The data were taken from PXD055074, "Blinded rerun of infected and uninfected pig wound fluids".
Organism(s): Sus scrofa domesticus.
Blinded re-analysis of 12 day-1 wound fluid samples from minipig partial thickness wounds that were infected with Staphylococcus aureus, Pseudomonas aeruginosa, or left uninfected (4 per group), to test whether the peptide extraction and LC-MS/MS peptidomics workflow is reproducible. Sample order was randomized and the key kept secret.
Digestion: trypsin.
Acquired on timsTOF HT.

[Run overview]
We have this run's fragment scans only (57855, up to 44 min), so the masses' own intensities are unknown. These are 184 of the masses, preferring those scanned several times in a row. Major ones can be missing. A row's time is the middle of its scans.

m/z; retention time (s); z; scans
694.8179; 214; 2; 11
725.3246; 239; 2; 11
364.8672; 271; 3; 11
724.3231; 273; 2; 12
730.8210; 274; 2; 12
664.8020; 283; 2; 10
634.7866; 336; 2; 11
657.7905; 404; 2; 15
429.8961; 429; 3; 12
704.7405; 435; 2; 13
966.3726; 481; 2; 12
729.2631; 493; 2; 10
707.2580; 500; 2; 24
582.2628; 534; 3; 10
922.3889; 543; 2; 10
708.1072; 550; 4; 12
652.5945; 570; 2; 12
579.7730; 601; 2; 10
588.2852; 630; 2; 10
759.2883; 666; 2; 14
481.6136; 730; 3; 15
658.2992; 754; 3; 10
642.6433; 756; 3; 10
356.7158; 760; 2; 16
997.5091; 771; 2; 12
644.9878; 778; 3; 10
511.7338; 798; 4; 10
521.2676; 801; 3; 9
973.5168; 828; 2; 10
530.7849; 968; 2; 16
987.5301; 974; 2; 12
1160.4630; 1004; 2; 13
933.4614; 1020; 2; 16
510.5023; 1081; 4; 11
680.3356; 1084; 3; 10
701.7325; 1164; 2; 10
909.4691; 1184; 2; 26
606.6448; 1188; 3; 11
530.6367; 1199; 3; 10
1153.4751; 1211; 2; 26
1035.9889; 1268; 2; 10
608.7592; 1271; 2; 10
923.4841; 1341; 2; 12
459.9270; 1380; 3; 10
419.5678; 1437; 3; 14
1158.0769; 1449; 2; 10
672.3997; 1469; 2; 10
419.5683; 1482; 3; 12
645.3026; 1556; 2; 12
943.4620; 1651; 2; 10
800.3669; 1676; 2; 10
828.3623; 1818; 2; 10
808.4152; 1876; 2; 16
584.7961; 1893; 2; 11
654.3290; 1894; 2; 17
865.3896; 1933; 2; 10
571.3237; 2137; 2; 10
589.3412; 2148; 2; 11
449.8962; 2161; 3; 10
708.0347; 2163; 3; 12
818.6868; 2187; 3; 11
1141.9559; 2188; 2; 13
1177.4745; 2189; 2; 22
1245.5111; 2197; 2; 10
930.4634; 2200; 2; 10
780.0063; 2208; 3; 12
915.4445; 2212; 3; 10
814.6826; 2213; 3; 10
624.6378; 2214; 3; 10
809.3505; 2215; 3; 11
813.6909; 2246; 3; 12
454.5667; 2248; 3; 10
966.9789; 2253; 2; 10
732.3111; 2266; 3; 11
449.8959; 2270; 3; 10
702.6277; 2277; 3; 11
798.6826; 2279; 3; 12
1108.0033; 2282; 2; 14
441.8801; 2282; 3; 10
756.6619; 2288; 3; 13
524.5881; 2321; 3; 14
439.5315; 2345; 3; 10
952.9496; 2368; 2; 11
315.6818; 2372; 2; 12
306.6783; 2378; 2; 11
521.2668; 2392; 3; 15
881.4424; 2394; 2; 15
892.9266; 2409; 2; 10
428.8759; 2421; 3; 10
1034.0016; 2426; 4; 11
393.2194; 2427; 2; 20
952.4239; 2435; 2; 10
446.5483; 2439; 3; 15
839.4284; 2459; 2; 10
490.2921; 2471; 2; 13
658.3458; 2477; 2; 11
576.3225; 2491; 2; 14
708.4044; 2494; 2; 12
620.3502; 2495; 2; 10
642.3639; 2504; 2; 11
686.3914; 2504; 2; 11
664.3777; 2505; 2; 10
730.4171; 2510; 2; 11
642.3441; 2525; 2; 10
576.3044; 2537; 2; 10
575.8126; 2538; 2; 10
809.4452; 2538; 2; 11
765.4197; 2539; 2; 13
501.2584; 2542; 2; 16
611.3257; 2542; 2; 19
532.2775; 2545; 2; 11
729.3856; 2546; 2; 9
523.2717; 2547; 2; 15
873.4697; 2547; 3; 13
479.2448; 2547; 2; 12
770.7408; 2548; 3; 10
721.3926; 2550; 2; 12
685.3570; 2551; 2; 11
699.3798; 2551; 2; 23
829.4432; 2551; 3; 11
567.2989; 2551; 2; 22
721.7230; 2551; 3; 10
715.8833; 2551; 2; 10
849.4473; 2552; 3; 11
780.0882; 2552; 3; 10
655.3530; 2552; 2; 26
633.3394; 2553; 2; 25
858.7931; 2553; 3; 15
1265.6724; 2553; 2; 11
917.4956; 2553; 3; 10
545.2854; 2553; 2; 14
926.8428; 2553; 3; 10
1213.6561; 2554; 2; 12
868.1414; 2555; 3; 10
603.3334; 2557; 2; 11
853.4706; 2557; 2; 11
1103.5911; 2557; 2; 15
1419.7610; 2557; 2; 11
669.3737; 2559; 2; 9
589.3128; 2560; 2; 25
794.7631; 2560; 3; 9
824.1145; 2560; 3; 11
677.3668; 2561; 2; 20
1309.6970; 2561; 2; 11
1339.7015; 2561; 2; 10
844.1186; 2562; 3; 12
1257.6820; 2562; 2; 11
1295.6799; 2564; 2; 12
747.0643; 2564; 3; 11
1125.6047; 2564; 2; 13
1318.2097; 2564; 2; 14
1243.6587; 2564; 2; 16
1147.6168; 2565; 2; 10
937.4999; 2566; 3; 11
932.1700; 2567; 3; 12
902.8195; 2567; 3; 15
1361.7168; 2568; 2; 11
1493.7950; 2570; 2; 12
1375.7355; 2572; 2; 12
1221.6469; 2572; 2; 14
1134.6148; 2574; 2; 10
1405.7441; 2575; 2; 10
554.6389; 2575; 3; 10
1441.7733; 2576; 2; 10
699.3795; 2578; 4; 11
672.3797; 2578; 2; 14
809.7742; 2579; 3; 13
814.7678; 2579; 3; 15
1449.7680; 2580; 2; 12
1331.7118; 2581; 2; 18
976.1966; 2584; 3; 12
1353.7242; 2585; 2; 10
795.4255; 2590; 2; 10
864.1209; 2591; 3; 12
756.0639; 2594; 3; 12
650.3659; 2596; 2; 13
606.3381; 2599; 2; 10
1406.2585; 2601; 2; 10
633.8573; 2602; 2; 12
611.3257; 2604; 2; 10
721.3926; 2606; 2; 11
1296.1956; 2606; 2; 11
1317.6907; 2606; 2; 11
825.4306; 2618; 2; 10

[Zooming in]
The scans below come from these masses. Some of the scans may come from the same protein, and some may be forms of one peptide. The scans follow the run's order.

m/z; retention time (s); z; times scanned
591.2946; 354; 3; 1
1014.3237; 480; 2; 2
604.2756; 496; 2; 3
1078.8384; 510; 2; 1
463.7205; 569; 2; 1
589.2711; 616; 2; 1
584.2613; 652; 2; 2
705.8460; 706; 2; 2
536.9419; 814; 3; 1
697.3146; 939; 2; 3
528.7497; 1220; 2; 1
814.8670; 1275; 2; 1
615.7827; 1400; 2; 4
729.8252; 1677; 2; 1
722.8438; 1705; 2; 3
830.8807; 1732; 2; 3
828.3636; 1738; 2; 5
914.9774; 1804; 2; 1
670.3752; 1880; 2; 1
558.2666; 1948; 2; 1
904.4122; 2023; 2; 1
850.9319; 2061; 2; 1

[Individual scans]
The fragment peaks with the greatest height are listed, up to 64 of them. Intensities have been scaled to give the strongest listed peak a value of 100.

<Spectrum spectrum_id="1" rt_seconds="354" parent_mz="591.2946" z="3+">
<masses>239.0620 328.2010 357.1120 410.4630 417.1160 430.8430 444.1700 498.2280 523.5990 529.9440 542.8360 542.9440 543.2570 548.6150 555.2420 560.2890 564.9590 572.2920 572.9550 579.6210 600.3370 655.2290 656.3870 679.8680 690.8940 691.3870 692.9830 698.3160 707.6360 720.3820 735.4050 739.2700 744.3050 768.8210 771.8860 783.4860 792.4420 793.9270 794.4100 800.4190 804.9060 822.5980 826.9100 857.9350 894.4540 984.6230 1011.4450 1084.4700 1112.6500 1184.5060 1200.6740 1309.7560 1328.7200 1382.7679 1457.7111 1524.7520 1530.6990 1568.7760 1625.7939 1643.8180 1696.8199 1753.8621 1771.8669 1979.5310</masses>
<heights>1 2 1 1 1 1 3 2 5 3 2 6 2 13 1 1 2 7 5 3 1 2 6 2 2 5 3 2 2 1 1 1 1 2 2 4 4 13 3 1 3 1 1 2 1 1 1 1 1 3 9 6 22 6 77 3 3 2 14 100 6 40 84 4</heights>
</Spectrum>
Interpreted peaks: 328.2010 [y6^2+]; 444.1700 [b5]; 548.6150 [y15^3+]; 572.2920 [y16^3+]; 600.3370 [y11^2+]; 720.3820 [y13-H2O^2+]; 783.4860 [y7]; 826.9100 [b16^2+]; 857.9350 [y16^2+]; 1112.6500 [y10]; 1328.7200 [y12]; 1524.7520 [b15]; 1568.7760 [y14-H2O]; 1625.7939 [y15-H2O]; 1643.8180 [y15]; 1696.8199 [y16-H2O]
Candidate peptides:
#1 GAGEEESESLKPRPGKT 0.99

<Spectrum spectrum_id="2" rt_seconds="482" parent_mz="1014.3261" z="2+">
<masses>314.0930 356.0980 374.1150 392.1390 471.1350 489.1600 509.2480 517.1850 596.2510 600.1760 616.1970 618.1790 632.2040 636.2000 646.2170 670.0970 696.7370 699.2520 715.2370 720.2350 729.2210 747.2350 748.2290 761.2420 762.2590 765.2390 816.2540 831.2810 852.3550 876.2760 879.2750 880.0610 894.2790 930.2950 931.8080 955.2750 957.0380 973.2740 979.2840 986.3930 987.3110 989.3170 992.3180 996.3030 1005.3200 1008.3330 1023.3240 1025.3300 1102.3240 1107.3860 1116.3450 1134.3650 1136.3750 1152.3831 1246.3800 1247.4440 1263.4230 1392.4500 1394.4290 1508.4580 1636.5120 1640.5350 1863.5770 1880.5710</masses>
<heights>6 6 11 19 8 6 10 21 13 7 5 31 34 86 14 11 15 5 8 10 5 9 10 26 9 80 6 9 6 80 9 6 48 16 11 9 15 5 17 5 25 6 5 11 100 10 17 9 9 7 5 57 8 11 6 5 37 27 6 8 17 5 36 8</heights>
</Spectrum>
Interpreted peaks: 374.1150 [y3-H2O]; 517.1850 [b4]; 618.1790 [y5-H2O]; 632.2040 [b5]; 636.2000 [y5]; 747.2350 [y6-H2O]; 761.2420 [b6]; 765.2390 [y6]; 876.2760 [b7]; 894.2790 [y7]; 987.3110 [b8-H2O]; 1005.3200 [b8]; 1023.3240 [y8]; 1116.3450 [b9-H2O]; 1134.3650 [b9]; 1152.3831 [y9]; 1263.4230 [b10]; 1392.4500 [b11]; 1636.5120 [b13]; 1640.5350 [y13]; 1880.5710 [b15]
Candidate peptides:
#1 EEEEDEDEEEEDEDEE 0.99

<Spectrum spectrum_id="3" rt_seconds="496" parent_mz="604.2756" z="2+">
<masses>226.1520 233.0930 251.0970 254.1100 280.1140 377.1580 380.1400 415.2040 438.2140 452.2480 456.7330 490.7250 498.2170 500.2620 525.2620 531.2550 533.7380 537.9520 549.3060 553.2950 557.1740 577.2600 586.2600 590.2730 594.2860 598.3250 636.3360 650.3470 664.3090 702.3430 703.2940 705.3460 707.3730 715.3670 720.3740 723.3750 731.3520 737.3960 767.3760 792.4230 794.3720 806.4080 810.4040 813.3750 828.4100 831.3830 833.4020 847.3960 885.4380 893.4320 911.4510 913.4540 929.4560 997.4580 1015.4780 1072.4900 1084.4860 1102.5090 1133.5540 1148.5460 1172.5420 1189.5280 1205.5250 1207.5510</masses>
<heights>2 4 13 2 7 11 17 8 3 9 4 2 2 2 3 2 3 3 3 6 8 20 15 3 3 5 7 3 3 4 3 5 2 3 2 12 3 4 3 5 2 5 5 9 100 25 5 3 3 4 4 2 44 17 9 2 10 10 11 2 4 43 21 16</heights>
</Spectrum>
Interpreted peaks: 280.1140 [y3]; 380.1400 [b3]; 452.2480 [internal PKPE]; 498.2170 [internal PEPSS]; 549.3060 [internal PKPEP]; 636.3360 [internal PKPEPS]; 702.3430 [b6]; 731.3520 [y7]; 810.4040 [y8-H2O]; 813.3750 [b7-H2O]; 828.4100 [y8]; 831.3830 [b7]; 911.4510 [y9-H2O]; 929.4560 [y9]; 997.4580 [b9-H2O]; 1015.4780 [b9]; 1084.4860 [b10-H2O]; 1102.5090 [b10]; 1207.5510 [precursor]
Candidate peptides:
#1 DYTPKPEPSSS 0.99

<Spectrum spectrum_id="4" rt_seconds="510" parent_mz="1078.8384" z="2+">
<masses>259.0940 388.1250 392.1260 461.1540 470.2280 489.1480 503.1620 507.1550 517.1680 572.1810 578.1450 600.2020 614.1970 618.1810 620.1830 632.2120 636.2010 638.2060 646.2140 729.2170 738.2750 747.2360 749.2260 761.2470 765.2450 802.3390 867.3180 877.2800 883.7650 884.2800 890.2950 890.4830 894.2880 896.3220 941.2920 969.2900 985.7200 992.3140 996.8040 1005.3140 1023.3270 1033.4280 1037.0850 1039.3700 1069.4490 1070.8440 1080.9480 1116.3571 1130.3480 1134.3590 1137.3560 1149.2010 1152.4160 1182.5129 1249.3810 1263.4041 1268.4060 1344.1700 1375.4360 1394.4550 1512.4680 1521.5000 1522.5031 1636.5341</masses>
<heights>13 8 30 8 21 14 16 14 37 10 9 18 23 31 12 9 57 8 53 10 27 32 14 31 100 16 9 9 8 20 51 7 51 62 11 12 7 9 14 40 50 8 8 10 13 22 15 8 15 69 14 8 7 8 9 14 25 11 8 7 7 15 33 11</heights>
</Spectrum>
Against scan 2, this peptide measures about 129.02 Da heavier. Shared peaks include that scan's y5, y6, y7 and y8. Moved by the same mass: scan 2's b4 to 646.2140 (b5 here), b7 to 1005.3140 (b8 here), b8 to 1134.3590 (b9 here), b9 to 1263.4041 (b10 here), b11 to 1521.5000 (b12 here).
Interpreted peaks: 259.0940 [b2]; 392.1260 [y3]; 489.1480 [internal EDED]; 503.1620 [y4-H2O]; 517.1680 [b4]; 618.1810 [y5-H2O]; 636.2010 [y5]; 646.2140 [b5]; 747.2360 [y6-H2O]; 761.2470 [b6]; 765.2450 [y6]; 890.2950 [b7]; 894.2880 [y7]; 1005.3140 [b8]; 1023.3270 [y8]; 1116.3571 [b9-H2O]; 1134.3590 [b9]; 1249.3810 [y10-H2O]; 1263.4041 [b10]; 1521.5000 [b12]; 1636.5341 [b13]
Candidate peptides:
#1 EEEEEDEDEEEEDEDEE 0.99

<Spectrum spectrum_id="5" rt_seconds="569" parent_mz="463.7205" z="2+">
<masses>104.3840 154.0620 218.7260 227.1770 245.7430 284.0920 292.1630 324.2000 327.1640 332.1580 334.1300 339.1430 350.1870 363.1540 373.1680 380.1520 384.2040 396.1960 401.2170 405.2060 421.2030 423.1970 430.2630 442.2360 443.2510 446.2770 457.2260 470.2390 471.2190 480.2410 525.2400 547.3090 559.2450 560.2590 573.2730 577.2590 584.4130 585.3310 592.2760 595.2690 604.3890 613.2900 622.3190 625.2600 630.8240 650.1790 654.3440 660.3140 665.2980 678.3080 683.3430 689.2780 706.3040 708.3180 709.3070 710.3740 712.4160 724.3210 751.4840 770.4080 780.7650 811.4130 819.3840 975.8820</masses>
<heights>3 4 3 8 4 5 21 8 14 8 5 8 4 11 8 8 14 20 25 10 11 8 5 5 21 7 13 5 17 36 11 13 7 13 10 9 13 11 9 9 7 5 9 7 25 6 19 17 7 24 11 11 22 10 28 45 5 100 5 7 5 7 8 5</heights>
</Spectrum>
Interpreted peaks: 380.1520 [b3]; 547.3090 [y5]; 577.2590 [b5-H2O]; 595.2690 [b5]; 706.3040 [b6-H2O]; 710.3740 [y6]; 724.3210 [b6]; 811.4130 [y7]; 819.3840 [b7-H2O]
Candidate peptides:
#1 DTYKSEIA 0.98

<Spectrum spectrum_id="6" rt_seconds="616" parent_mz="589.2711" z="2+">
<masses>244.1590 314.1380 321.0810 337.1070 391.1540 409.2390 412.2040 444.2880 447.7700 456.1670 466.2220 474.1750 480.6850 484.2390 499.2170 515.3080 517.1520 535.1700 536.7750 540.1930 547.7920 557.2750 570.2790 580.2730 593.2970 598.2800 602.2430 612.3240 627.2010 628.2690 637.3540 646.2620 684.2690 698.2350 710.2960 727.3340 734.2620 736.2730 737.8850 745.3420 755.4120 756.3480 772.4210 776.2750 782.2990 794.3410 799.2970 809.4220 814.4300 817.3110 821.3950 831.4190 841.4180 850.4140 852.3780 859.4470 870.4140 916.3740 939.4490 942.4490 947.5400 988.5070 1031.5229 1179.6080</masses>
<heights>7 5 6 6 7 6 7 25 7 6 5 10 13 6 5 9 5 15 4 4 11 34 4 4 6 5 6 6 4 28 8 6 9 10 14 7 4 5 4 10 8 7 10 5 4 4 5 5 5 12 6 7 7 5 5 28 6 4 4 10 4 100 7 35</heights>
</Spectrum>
Interpreted peaks: 444.2880 [y4]; 517.1520 [b4-H2O]; 535.1700 [b4]; 557.2750 [precursor-CH4SO^2+]; 580.2730 [precursor-H2O^2+]; 734.2620 [b6]; 772.4210 [y7]; 817.3110 [b7-H2O]; 859.4470 [y8]; 916.3740 [b8-H2O]; 988.5070 [y9]
Candidate peptides:
#1 [Acetyl]-M[Oxidation]ESEQATVPK 0.95

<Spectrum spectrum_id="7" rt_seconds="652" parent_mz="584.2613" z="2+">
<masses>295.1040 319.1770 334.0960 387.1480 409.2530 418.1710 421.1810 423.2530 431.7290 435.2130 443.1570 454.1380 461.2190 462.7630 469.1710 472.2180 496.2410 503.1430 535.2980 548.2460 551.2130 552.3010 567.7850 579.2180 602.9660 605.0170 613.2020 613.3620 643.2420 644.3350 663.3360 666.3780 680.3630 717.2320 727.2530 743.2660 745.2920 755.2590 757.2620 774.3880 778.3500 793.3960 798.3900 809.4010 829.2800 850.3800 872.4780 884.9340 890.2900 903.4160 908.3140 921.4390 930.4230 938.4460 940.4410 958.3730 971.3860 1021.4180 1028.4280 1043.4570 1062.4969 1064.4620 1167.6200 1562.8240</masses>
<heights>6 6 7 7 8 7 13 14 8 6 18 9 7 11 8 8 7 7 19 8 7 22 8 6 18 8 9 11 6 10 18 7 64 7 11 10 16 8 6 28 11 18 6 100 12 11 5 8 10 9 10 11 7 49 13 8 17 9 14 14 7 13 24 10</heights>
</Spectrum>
Interpreted peaks: 387.1480 [internal EEQ]; 423.2530 [y3]; 461.2190 [y7-NH3^2+]; 552.3010 [y4]; 663.3360 [y5-NH3]; 680.3630 [y5]; 727.2530 [b6-H2O]; 809.4010 [y6]; 908.3140 [b7]; 938.4460 [y7]; 1021.4180 [b8]
Candidate peptides:
#1 DNEEQEYIK 0.99

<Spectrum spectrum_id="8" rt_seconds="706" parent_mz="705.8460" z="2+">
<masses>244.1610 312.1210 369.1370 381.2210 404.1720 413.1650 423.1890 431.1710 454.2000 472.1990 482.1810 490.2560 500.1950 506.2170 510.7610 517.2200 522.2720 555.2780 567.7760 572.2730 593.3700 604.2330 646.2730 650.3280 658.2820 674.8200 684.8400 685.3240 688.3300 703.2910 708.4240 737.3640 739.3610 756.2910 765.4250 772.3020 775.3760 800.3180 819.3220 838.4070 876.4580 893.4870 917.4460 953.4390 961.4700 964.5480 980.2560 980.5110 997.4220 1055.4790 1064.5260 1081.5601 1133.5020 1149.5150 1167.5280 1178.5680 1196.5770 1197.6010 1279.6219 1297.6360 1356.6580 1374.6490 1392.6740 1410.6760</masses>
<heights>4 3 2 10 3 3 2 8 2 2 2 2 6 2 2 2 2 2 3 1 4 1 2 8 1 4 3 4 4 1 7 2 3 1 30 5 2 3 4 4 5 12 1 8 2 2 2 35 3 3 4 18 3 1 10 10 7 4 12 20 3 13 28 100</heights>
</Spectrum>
Interpreted peaks: 244.1610 [y2]; 312.1210 [b3-H2O]; 381.2210 [y3]; 413.1650 [b4-H2O]; 431.1710 [b4]; 500.1950 [b5-H2O]; 593.3700 [y5]; 646.2730 [b6]; 703.2910 [b7]; 765.4250 [y7]; 800.3180 [b8-H2O]; 876.4580 [y8-NH3]; 893.4870 [y8]; 980.5110 [y9]; 1064.5260 [y10-NH3]; 1081.5601 [y10]; 1149.5150 [b11-H2O]; 1167.5280 [b11]; 1178.5680 [y11-H2O]; 1196.5770 [y11]; 1279.6219 [y12-H2O]; 1297.6360 [y12]; 1410.6760 [precursor]
Candidate peptides:
#1 [Acetyl]-ATDTSQGDLVHPK 0.99

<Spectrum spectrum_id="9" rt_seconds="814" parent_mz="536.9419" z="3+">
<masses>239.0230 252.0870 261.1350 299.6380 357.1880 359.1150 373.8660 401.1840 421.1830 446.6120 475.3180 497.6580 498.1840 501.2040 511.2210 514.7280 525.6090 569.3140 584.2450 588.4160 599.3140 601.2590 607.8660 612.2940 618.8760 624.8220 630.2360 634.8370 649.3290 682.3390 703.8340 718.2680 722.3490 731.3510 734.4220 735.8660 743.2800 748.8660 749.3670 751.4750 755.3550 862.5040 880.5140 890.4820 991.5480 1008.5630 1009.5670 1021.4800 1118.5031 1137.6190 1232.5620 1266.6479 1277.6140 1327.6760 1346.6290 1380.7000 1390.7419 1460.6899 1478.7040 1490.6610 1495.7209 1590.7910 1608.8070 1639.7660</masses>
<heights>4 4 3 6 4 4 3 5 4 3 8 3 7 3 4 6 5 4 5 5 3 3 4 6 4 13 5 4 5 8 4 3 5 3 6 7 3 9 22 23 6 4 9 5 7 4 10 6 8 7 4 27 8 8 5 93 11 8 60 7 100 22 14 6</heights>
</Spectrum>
Interpreted peaks: 475.3180 [y4]; 569.3140 [y9^2+]; 588.4160 [y5]; 624.8220 [y10-H2O^2+]; 682.3390 [y11-NH3^2+]; 751.4750 [y6]; 862.5040 [y7-H2O]; 880.5140 [y7]; 991.5480 [y8-NH3]; 1008.5630 [y8]; 1137.6190 [y9]; 1266.6479 [y10]; 1346.6290 [b11-NH3]; 1380.7000 [y11]; 1478.7040 [y12-NH3]; 1495.7209 [y12]; 1608.8070 [precursor]
Candidate peptides:
#1 IDNEEQEYIKTVK 0.99

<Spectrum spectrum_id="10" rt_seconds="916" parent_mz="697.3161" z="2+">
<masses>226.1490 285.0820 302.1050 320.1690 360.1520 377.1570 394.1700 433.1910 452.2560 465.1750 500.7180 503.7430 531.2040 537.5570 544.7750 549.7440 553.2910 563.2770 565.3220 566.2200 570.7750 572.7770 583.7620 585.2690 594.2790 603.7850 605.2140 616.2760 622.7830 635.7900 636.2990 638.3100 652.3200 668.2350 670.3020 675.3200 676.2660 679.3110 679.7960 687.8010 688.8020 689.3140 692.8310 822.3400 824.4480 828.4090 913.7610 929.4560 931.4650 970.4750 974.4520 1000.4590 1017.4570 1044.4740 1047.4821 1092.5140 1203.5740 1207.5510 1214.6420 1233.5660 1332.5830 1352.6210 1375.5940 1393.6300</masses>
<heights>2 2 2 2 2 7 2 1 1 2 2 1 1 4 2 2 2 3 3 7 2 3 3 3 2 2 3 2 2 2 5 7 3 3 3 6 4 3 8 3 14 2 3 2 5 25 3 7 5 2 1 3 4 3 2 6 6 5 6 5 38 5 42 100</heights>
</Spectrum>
Compared with scan 3, the neutral mass is about 186.08 Da heavier. The peaks in common include scan 3's y8 and y9. Moved by the same mass: that scan's b3 to 566.2200 (b4 here), b7 to 1017.4570 (b8 here).
Interpreted peaks: 465.1750 [b3]; 500.7180 [b8-NH3^2+]; 566.2200 [b4]; 635.7900 [b11-H2O^2+]; 688.8020 [precursor-NH3^2+]; 828.4090 [y8]; 929.4560 [y9]; 1017.4570 [b8]; 1092.5140 [y10]; 1207.5510 [y11]; 1393.6300 [precursor]
Candidate peptides:
#1 WDYTPKPEPSSS 0.80

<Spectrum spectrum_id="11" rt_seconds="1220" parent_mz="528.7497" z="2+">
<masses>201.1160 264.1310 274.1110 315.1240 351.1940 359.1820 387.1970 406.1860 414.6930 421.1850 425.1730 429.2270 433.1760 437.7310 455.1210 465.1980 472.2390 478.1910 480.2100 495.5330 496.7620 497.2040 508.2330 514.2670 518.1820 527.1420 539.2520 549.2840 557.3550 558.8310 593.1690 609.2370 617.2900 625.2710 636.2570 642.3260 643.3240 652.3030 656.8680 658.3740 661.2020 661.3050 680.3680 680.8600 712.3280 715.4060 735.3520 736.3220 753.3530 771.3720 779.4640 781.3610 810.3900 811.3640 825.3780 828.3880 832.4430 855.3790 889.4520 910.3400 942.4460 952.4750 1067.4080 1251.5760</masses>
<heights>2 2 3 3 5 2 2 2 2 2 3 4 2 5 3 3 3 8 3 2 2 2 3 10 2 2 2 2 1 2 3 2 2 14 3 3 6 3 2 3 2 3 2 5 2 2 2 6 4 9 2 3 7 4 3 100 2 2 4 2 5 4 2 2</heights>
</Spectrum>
Interpreted peaks: 406.1860 [y7-NH3^2+]; 414.6930 [y7^2+]; 478.1910 [internal GEQY]; 514.2670 [y4]; 642.3260 [y5]; 753.3530 [y6-H2O]; 771.3720 [y6]; 810.3900 [y7-H2O]; 811.3640 [y7-NH3]; 828.3880 [y7]
Candidate peptides:
#1 DLGEQYFKG 0.98

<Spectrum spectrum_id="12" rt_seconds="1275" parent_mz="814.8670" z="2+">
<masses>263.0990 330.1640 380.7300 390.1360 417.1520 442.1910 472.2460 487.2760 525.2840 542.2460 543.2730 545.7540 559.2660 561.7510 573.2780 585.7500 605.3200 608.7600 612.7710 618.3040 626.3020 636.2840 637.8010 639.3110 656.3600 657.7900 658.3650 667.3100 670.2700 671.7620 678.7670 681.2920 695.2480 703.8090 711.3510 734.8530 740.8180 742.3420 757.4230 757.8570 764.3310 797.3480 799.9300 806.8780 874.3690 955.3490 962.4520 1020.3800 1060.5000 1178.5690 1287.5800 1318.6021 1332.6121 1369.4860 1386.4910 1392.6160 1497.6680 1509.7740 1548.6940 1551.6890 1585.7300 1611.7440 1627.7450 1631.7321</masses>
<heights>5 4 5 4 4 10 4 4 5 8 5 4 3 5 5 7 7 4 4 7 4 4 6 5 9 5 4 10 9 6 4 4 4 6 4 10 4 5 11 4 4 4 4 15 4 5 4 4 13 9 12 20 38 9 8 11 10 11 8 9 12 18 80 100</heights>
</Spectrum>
Interpreted peaks: 543.2730 [b5]; 656.3600 [b6]; 670.2700 [y6]; 757.4230 [b7]; 955.3490 [y9-H2O]; 1060.5000 [b10]
Candidate peptides:
#1 DLAKDITSDTSGDYQ 0.60

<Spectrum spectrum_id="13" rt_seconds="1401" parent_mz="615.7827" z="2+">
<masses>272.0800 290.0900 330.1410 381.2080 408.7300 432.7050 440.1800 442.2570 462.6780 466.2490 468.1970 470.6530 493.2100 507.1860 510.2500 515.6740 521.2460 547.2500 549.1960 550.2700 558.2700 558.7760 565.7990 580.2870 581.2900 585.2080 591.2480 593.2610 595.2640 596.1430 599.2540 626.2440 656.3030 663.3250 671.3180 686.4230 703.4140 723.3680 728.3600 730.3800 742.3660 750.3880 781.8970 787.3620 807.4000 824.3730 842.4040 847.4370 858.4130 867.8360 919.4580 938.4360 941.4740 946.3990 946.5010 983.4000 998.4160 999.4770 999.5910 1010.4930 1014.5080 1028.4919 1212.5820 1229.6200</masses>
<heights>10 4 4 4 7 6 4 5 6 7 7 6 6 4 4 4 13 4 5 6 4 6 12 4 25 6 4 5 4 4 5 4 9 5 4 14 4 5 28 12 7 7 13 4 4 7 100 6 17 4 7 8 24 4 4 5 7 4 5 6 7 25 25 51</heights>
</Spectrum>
Interpreted peaks: 381.2080 [y3]; 510.2500 [y4]; 558.2700 [y10^2+]; 581.2900 [y5]; 728.3600 [y6]; 842.4040 [y7]; 941.4740 [y8]; 1010.4930 [y9-H2O]; 1028.4919 [y9]
Candidate peptides:
#1 DSSVNFAEFSK 0.99

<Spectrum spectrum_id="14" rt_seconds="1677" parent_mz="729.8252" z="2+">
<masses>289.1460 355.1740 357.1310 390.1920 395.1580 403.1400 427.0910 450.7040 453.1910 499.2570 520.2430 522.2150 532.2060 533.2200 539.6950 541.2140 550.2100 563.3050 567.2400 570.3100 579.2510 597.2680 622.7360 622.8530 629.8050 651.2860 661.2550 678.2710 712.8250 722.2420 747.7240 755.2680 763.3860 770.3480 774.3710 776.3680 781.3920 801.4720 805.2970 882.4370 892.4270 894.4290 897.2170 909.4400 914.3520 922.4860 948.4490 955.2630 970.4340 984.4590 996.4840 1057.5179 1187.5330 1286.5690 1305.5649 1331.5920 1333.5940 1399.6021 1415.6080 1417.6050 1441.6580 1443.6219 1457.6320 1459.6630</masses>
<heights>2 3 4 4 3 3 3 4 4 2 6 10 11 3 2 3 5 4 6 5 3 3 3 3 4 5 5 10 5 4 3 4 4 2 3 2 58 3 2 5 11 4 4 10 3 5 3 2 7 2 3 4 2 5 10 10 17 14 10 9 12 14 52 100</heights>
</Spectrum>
Interpreted peaks: 390.1920 [y3]; 403.1400 [b4]; 520.2430 [y4-NH3]; 522.2150 [a5]; 532.2060 [b5-H2O]; 550.2100 [b5]; 661.2550 [b6-NH3]; 678.2710 [b6]; 763.3860 [y6-H2O]; 781.3920 [y6]; 892.4270 [y7-NH3]; 909.4400 [y7]; 1286.5690 [y10]
Candidate peptides:
#1 TADDFQPFFNEK 0.70

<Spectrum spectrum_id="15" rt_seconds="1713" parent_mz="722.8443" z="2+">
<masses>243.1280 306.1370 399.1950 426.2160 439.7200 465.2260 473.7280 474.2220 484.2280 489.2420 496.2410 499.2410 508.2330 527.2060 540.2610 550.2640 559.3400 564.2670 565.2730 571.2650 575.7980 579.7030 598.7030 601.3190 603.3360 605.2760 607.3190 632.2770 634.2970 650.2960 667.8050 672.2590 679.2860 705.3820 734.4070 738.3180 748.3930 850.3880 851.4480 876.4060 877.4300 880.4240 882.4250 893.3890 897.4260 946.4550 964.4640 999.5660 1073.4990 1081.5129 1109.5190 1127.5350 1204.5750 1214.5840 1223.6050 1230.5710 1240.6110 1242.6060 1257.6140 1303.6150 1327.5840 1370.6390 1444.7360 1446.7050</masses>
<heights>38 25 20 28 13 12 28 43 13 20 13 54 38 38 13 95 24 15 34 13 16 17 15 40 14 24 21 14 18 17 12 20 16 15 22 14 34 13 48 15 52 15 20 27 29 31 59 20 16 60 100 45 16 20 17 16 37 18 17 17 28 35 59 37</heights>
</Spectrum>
Interpreted peaks: 473.7280 [b8-H2O^2+]; 474.2220 [b8-NH3^2+]; 564.2670 [b9^2+]; 601.3190 [b5]; 748.3930 [b6]; 877.4300 [b7]; 946.4550 [b8-H2O]; 964.4640 [b8]; 1109.5190 [b9-H2O]; 1127.5350 [b9]; 1214.5840 [y10]; 1240.6110 [b10]
Candidate peptides:
#1 TEKELFESYIEG 0.99

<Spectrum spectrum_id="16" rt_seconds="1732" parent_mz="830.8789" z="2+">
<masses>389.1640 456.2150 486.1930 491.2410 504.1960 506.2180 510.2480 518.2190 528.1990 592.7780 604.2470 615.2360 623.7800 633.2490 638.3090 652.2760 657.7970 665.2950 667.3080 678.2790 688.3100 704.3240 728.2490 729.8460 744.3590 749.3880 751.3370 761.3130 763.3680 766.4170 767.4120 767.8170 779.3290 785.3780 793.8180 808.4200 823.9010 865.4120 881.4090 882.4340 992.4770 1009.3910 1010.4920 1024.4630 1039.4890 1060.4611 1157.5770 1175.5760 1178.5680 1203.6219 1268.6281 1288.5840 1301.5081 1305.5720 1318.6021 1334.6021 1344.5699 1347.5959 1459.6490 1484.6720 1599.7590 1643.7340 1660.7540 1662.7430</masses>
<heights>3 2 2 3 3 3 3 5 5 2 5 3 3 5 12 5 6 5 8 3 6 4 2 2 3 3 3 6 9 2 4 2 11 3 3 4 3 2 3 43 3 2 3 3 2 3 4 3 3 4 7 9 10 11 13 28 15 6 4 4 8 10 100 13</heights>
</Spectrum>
Interpreted peaks: 389.1640 [b4]; 491.2410 [y4]; 504.1960 [b5]; 633.2490 [b6-H2O]; 638.3090 [y5]; 761.3130 [b7-H2O]; 779.3290 [b7]; 785.3780 [y6]; 865.4120 [y7-NH3]; 882.4340 [y7]; 992.4770 [y8-H2O]; 1010.4920 [y8]; 1157.5770 [y9]; 1660.7540 [precursor]
Candidate peptides:
#1 TTADDFQPFFNEKT 0.99

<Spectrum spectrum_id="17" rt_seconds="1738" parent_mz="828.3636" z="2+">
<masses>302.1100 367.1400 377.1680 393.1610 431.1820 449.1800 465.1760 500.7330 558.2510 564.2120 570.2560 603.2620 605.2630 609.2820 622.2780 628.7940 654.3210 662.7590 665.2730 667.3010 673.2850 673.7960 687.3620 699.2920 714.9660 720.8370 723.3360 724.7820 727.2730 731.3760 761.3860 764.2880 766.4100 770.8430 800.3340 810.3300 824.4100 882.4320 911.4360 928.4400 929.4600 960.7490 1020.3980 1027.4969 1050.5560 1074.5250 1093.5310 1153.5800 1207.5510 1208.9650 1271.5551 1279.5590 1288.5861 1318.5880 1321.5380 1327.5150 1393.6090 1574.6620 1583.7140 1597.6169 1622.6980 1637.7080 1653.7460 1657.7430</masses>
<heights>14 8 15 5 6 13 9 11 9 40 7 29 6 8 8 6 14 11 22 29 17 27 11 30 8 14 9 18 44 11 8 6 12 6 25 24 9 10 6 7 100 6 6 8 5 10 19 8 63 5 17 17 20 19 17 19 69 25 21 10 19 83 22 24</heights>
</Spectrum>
Interpreted peaks: 377.1680 [y4]; 449.1800 [b3]; 465.1760 [internal WDY]; 564.2120 [b4]; 603.2620 [y6]; 723.3360 [b12-H2O^2+]; 727.2730 [b5]; 770.8430 [y13^2+]; 911.4360 [y9-H2O]; 929.4600 [y9]; 1074.5250 [y10-H2O]; 1207.5510 [y11]; 1279.5590 [b10]; 1393.6090 [y12]
Candidate peptides:
#1 DFWDYTPKPEPSSS 0.98

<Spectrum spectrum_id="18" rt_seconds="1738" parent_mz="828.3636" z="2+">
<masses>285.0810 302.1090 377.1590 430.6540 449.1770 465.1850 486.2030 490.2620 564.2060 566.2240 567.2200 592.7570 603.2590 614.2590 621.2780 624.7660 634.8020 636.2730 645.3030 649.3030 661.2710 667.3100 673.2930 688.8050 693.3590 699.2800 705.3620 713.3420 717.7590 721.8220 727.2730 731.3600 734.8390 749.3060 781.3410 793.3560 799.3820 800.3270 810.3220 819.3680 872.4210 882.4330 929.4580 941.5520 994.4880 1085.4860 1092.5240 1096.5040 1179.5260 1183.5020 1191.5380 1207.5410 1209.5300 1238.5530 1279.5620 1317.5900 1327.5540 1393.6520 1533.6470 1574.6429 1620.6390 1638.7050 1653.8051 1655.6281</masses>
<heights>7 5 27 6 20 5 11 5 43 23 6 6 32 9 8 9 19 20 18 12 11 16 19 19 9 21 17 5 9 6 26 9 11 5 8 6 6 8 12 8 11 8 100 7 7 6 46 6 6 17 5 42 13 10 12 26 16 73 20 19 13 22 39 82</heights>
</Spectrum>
The same precursor as scan 17 and at about the same time. Recurring here: scan 17's b3, b4, b5, b10, y6, y9 and y11.
Interpreted peaks: 449.1770 [b3]; 490.2620 [internal YTPK]; 564.2060 [b4]; 566.2240 [internal WDYT]; 603.2590 [y6]; 688.8050 [b11^2+]; 699.2800 [a5]; 713.3420 [y7-H2O]; 727.2730 [b5]; 731.3600 [y7]; 810.3220 [b6-H2O]; 819.3680 [precursor-H2O^2+]; 929.4580 [y9]; 1092.5240 [y10]; 1207.5410 [y11]; 1279.5620 [b10]; 1393.6520 [y12]; 1533.6470 [b13-NH3]
Candidate peptides:
#1 DFWDYTPKPEPSSS 0.99

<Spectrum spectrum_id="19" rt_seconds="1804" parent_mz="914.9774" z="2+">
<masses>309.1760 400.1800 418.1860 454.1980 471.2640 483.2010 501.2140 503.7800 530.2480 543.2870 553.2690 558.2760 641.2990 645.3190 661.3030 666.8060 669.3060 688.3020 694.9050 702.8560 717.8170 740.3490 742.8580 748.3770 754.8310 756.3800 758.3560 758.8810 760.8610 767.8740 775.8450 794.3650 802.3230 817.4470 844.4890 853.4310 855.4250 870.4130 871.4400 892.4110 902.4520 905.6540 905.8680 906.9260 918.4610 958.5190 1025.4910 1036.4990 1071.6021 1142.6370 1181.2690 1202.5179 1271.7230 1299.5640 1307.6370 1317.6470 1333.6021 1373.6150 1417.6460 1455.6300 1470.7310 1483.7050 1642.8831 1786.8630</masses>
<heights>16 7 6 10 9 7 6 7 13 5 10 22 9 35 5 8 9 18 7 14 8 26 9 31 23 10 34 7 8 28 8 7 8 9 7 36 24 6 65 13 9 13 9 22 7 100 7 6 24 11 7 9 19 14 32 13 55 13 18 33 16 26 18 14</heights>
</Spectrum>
Interpreted peaks: 558.2760 [b5]; 669.3060 [b6-H2O]; 740.3490 [b7-H2O]; 748.3770 [y8]; 758.3560 [b7]; 853.4310 [b8-H2O]; 871.4400 [b8]; 958.5190 [y10]; 1071.6021 [y11]; 1142.6370 [y12]
Candidate peptides:
#1 SVELEEALPLTTAEGAAK 0.90

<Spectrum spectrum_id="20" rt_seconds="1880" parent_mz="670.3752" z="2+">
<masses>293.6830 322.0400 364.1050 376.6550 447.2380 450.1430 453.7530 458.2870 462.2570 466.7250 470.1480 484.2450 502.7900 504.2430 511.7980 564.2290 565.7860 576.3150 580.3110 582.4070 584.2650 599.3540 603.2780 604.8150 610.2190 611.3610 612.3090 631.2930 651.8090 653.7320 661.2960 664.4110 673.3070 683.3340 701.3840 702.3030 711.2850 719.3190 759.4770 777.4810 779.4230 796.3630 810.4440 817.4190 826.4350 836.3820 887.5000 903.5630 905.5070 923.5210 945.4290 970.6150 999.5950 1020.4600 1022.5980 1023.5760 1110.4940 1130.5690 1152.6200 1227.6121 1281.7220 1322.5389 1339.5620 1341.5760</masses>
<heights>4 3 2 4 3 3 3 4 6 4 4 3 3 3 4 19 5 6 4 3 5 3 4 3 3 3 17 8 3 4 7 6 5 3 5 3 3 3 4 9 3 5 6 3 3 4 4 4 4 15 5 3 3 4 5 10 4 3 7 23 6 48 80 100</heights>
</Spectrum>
Interpreted peaks: 810.4440 [b8]; 905.5070 [b9-H2O]; 923.5210 [b9]; 1022.5980 [b10]
Candidate peptides:
#1 VPQVSTPTLVEVA 0.55

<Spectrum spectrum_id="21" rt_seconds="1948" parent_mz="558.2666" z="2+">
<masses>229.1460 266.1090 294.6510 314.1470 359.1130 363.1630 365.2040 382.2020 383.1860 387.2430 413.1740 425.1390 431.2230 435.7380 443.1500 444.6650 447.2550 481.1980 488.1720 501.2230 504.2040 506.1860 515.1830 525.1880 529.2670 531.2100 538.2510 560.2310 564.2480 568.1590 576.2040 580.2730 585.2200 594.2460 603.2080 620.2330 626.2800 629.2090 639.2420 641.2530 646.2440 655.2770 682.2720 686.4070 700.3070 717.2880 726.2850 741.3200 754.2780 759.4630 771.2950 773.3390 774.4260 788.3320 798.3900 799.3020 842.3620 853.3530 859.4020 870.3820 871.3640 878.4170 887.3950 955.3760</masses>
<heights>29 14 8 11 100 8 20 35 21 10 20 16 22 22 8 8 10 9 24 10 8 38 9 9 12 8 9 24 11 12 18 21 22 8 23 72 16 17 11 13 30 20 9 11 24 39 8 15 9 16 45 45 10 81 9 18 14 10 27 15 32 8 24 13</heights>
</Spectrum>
Interpreted peaks: 359.1130 [b3]; 488.1720 [b4-H2O]; 506.1860 [b4]; 603.2080 [b5-NH3]; 620.2330 [b5]; 717.2880 [b6]; 771.2950 [b7-NH3]; 788.3320 [b7]; 859.4020 [a8]; 887.3950 [b8]
Candidate peptides:
#1 DQDFNPAVPL 0.95

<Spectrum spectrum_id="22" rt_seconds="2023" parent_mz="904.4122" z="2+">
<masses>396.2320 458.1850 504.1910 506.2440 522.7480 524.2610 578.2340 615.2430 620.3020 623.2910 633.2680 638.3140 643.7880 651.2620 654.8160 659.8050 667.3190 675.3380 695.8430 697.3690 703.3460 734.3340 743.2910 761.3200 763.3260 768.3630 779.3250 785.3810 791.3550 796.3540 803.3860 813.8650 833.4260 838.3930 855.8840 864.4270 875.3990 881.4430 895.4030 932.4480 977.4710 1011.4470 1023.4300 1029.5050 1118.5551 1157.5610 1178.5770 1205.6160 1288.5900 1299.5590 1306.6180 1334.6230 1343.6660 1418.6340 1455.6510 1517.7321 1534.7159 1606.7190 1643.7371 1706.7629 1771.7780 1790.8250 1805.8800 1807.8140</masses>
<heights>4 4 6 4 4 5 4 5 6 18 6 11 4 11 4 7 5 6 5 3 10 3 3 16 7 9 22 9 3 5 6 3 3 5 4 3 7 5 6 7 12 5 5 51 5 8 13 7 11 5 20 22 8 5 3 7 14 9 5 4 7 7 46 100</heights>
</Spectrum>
Relative to scan 16, this peptide measures about 147.07 Da heavier. The peaks in common include scan 16's b5 and b7. Moved by the same mass: that scan's y4 to 638.3140 (y5 here), y5 to 785.3810 (y6 here), y6 to 932.4480 (y7 here), y7 to 1029.5050 (y8 here), y8 to 1157.5610 (y9 here).
Interpreted peaks: 504.1910 [b5]; 506.2440 [y8-H2O^2+]; 620.3020 [y5-H2O]; 638.3140 [y5]; 651.2620 [b6]; 768.3630 [y6-NH3]; 779.3250 [b7]; 785.3810 [y6]; 895.4030 [precursor-H2O^2+]; 932.4480 [y7]; 1023.4300 [b9]; 1029.5050 [y8]; 1157.5610 [y9]; 1706.7629 [y14]; 1807.8140 [precursor]
Candidate peptides:
#1 TTADDFQPFFNEKTF 0.99

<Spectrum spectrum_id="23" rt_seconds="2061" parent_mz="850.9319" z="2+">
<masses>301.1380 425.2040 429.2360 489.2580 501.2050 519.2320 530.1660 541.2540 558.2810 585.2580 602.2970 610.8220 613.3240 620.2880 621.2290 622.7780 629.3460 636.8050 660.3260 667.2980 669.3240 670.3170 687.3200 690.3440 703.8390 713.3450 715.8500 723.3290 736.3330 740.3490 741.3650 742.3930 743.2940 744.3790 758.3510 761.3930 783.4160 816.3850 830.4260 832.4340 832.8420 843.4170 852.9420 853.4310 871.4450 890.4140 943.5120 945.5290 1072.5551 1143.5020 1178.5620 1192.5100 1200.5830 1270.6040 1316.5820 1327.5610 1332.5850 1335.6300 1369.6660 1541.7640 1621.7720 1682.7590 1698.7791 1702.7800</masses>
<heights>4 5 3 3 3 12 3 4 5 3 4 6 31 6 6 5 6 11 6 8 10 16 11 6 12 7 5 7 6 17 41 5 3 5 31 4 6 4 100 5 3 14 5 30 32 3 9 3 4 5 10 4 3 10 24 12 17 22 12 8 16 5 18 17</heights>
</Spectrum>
Against scan 19, this peptide measures about 128.09 Da lighter. The peaks in common include scan 19's b5, b7 and b8. Moved by the same mass: that scan's y8 to 620.2880 (y7 here), y10 to 830.4260 (y9 here), y11 to 943.5120 (y10 here).
Interpreted peaks: 429.2360 [b4]; 519.2320 [y6]; 558.2810 [b5]; 613.3240 [internal PLTTAE]; 620.2880 [y7]; 687.3200 [b6]; 740.3490 [b7-H2O]; 758.3510 [b7]; 830.4260 [y9]; 853.4310 [b8-H2O]; 871.4450 [b8]; 943.5120 [y10]
Candidate peptides:
#1 SVELEEALPLTTAEGAA 0.90

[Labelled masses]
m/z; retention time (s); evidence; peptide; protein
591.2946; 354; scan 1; GAGEEESESLKPRPGKT; Antileukoproteinase (A0A4X1TUW7)
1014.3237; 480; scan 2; EEEEDEDEEEEDEDEE; HMGB2
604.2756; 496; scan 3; DYTPKPEPSSS; APOC3
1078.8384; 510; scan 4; EEEEEDEDEEEEDEDEE; HMGB2
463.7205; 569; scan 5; DTYKSEIA; ALB
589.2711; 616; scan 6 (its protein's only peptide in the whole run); [Acetyl]-M[Oxidation]ESEQATVPK; Z-DNA-binding protein 1 (A0A8D1YPB9) (rests on one peptide)
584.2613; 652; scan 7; DNEEQEYIK; ANXA1
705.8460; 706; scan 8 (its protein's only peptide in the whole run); [Acetyl]-ATDTSQGDLVHPK; HP1BP3 (rests on one peptide)
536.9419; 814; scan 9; IDNEEQEYIKTVK; ANXA1
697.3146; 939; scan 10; WDYTPKPEPSSS (uncertain); APOC3, if the peptide is right
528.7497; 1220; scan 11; DLGEQYFKG; ALB
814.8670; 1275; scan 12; DLAKDITSDTSGDYQ (uncertain); ANXA1, if the peptide is right
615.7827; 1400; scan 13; DSSVNFAEFSK; HMGB2
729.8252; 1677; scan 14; TADDFQPFFNEK (uncertain); F2, if the peptide is right
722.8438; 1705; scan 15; TEKELFESYIEG; F2
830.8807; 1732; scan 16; TTADDFQPFFNEKT; F2
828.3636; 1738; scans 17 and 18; DFWDYTPKPEPSSS; APOC3
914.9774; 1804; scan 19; SVELEEALPLTTAEGAAK; H1-10
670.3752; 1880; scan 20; VPQVSTPTLVEVA (uncertain); ALB, if the peptide is right
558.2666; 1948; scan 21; DQDFNPAVPL; F2
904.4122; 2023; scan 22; TTADDFQPFFNEKTF; F2
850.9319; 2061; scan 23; SVELEEALPLTTAEGAA; H1-10

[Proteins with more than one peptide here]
- Scans 2, 4 and 13: 3 peptides of High mobility group protein B2 (HMGB2, P17741). These scans cover residues 33-43 and 194-210 of its 210 residues.
- Scans 3, 17 and 18: 2 peptides of Apolipoprotein C-III (APOC3, P27917). These scans cover residues 83-96 of its 96 residues. Scan 10 may belong here too.
- Scans 5 and 11: 2 peptides of Albumin (ALB, P08835). These scans cover residues 25-32 and 37-45 of its 607 residues. Scan 20 may belong here too.
- Scans 7 and 9: 2 peptides of Annexin A1 (ANXA1, P19619). These scans cover residues 14-26 of its 346 residues. Scan 12 may belong here too.
- Scans 15, 16, 21 and 22: 4 peptides of Prothrombin (F2, Q19AZ8). These scans cover residues 249-258, 316-330 and 352-363 of its 623 residues. Scan 14 may belong here too.
- Scans 19 and 23: 2 peptides of H1.10 linker histone (H1-10, A0A4X1TWR8). These scans cover residues 2-19 of its 214 residues.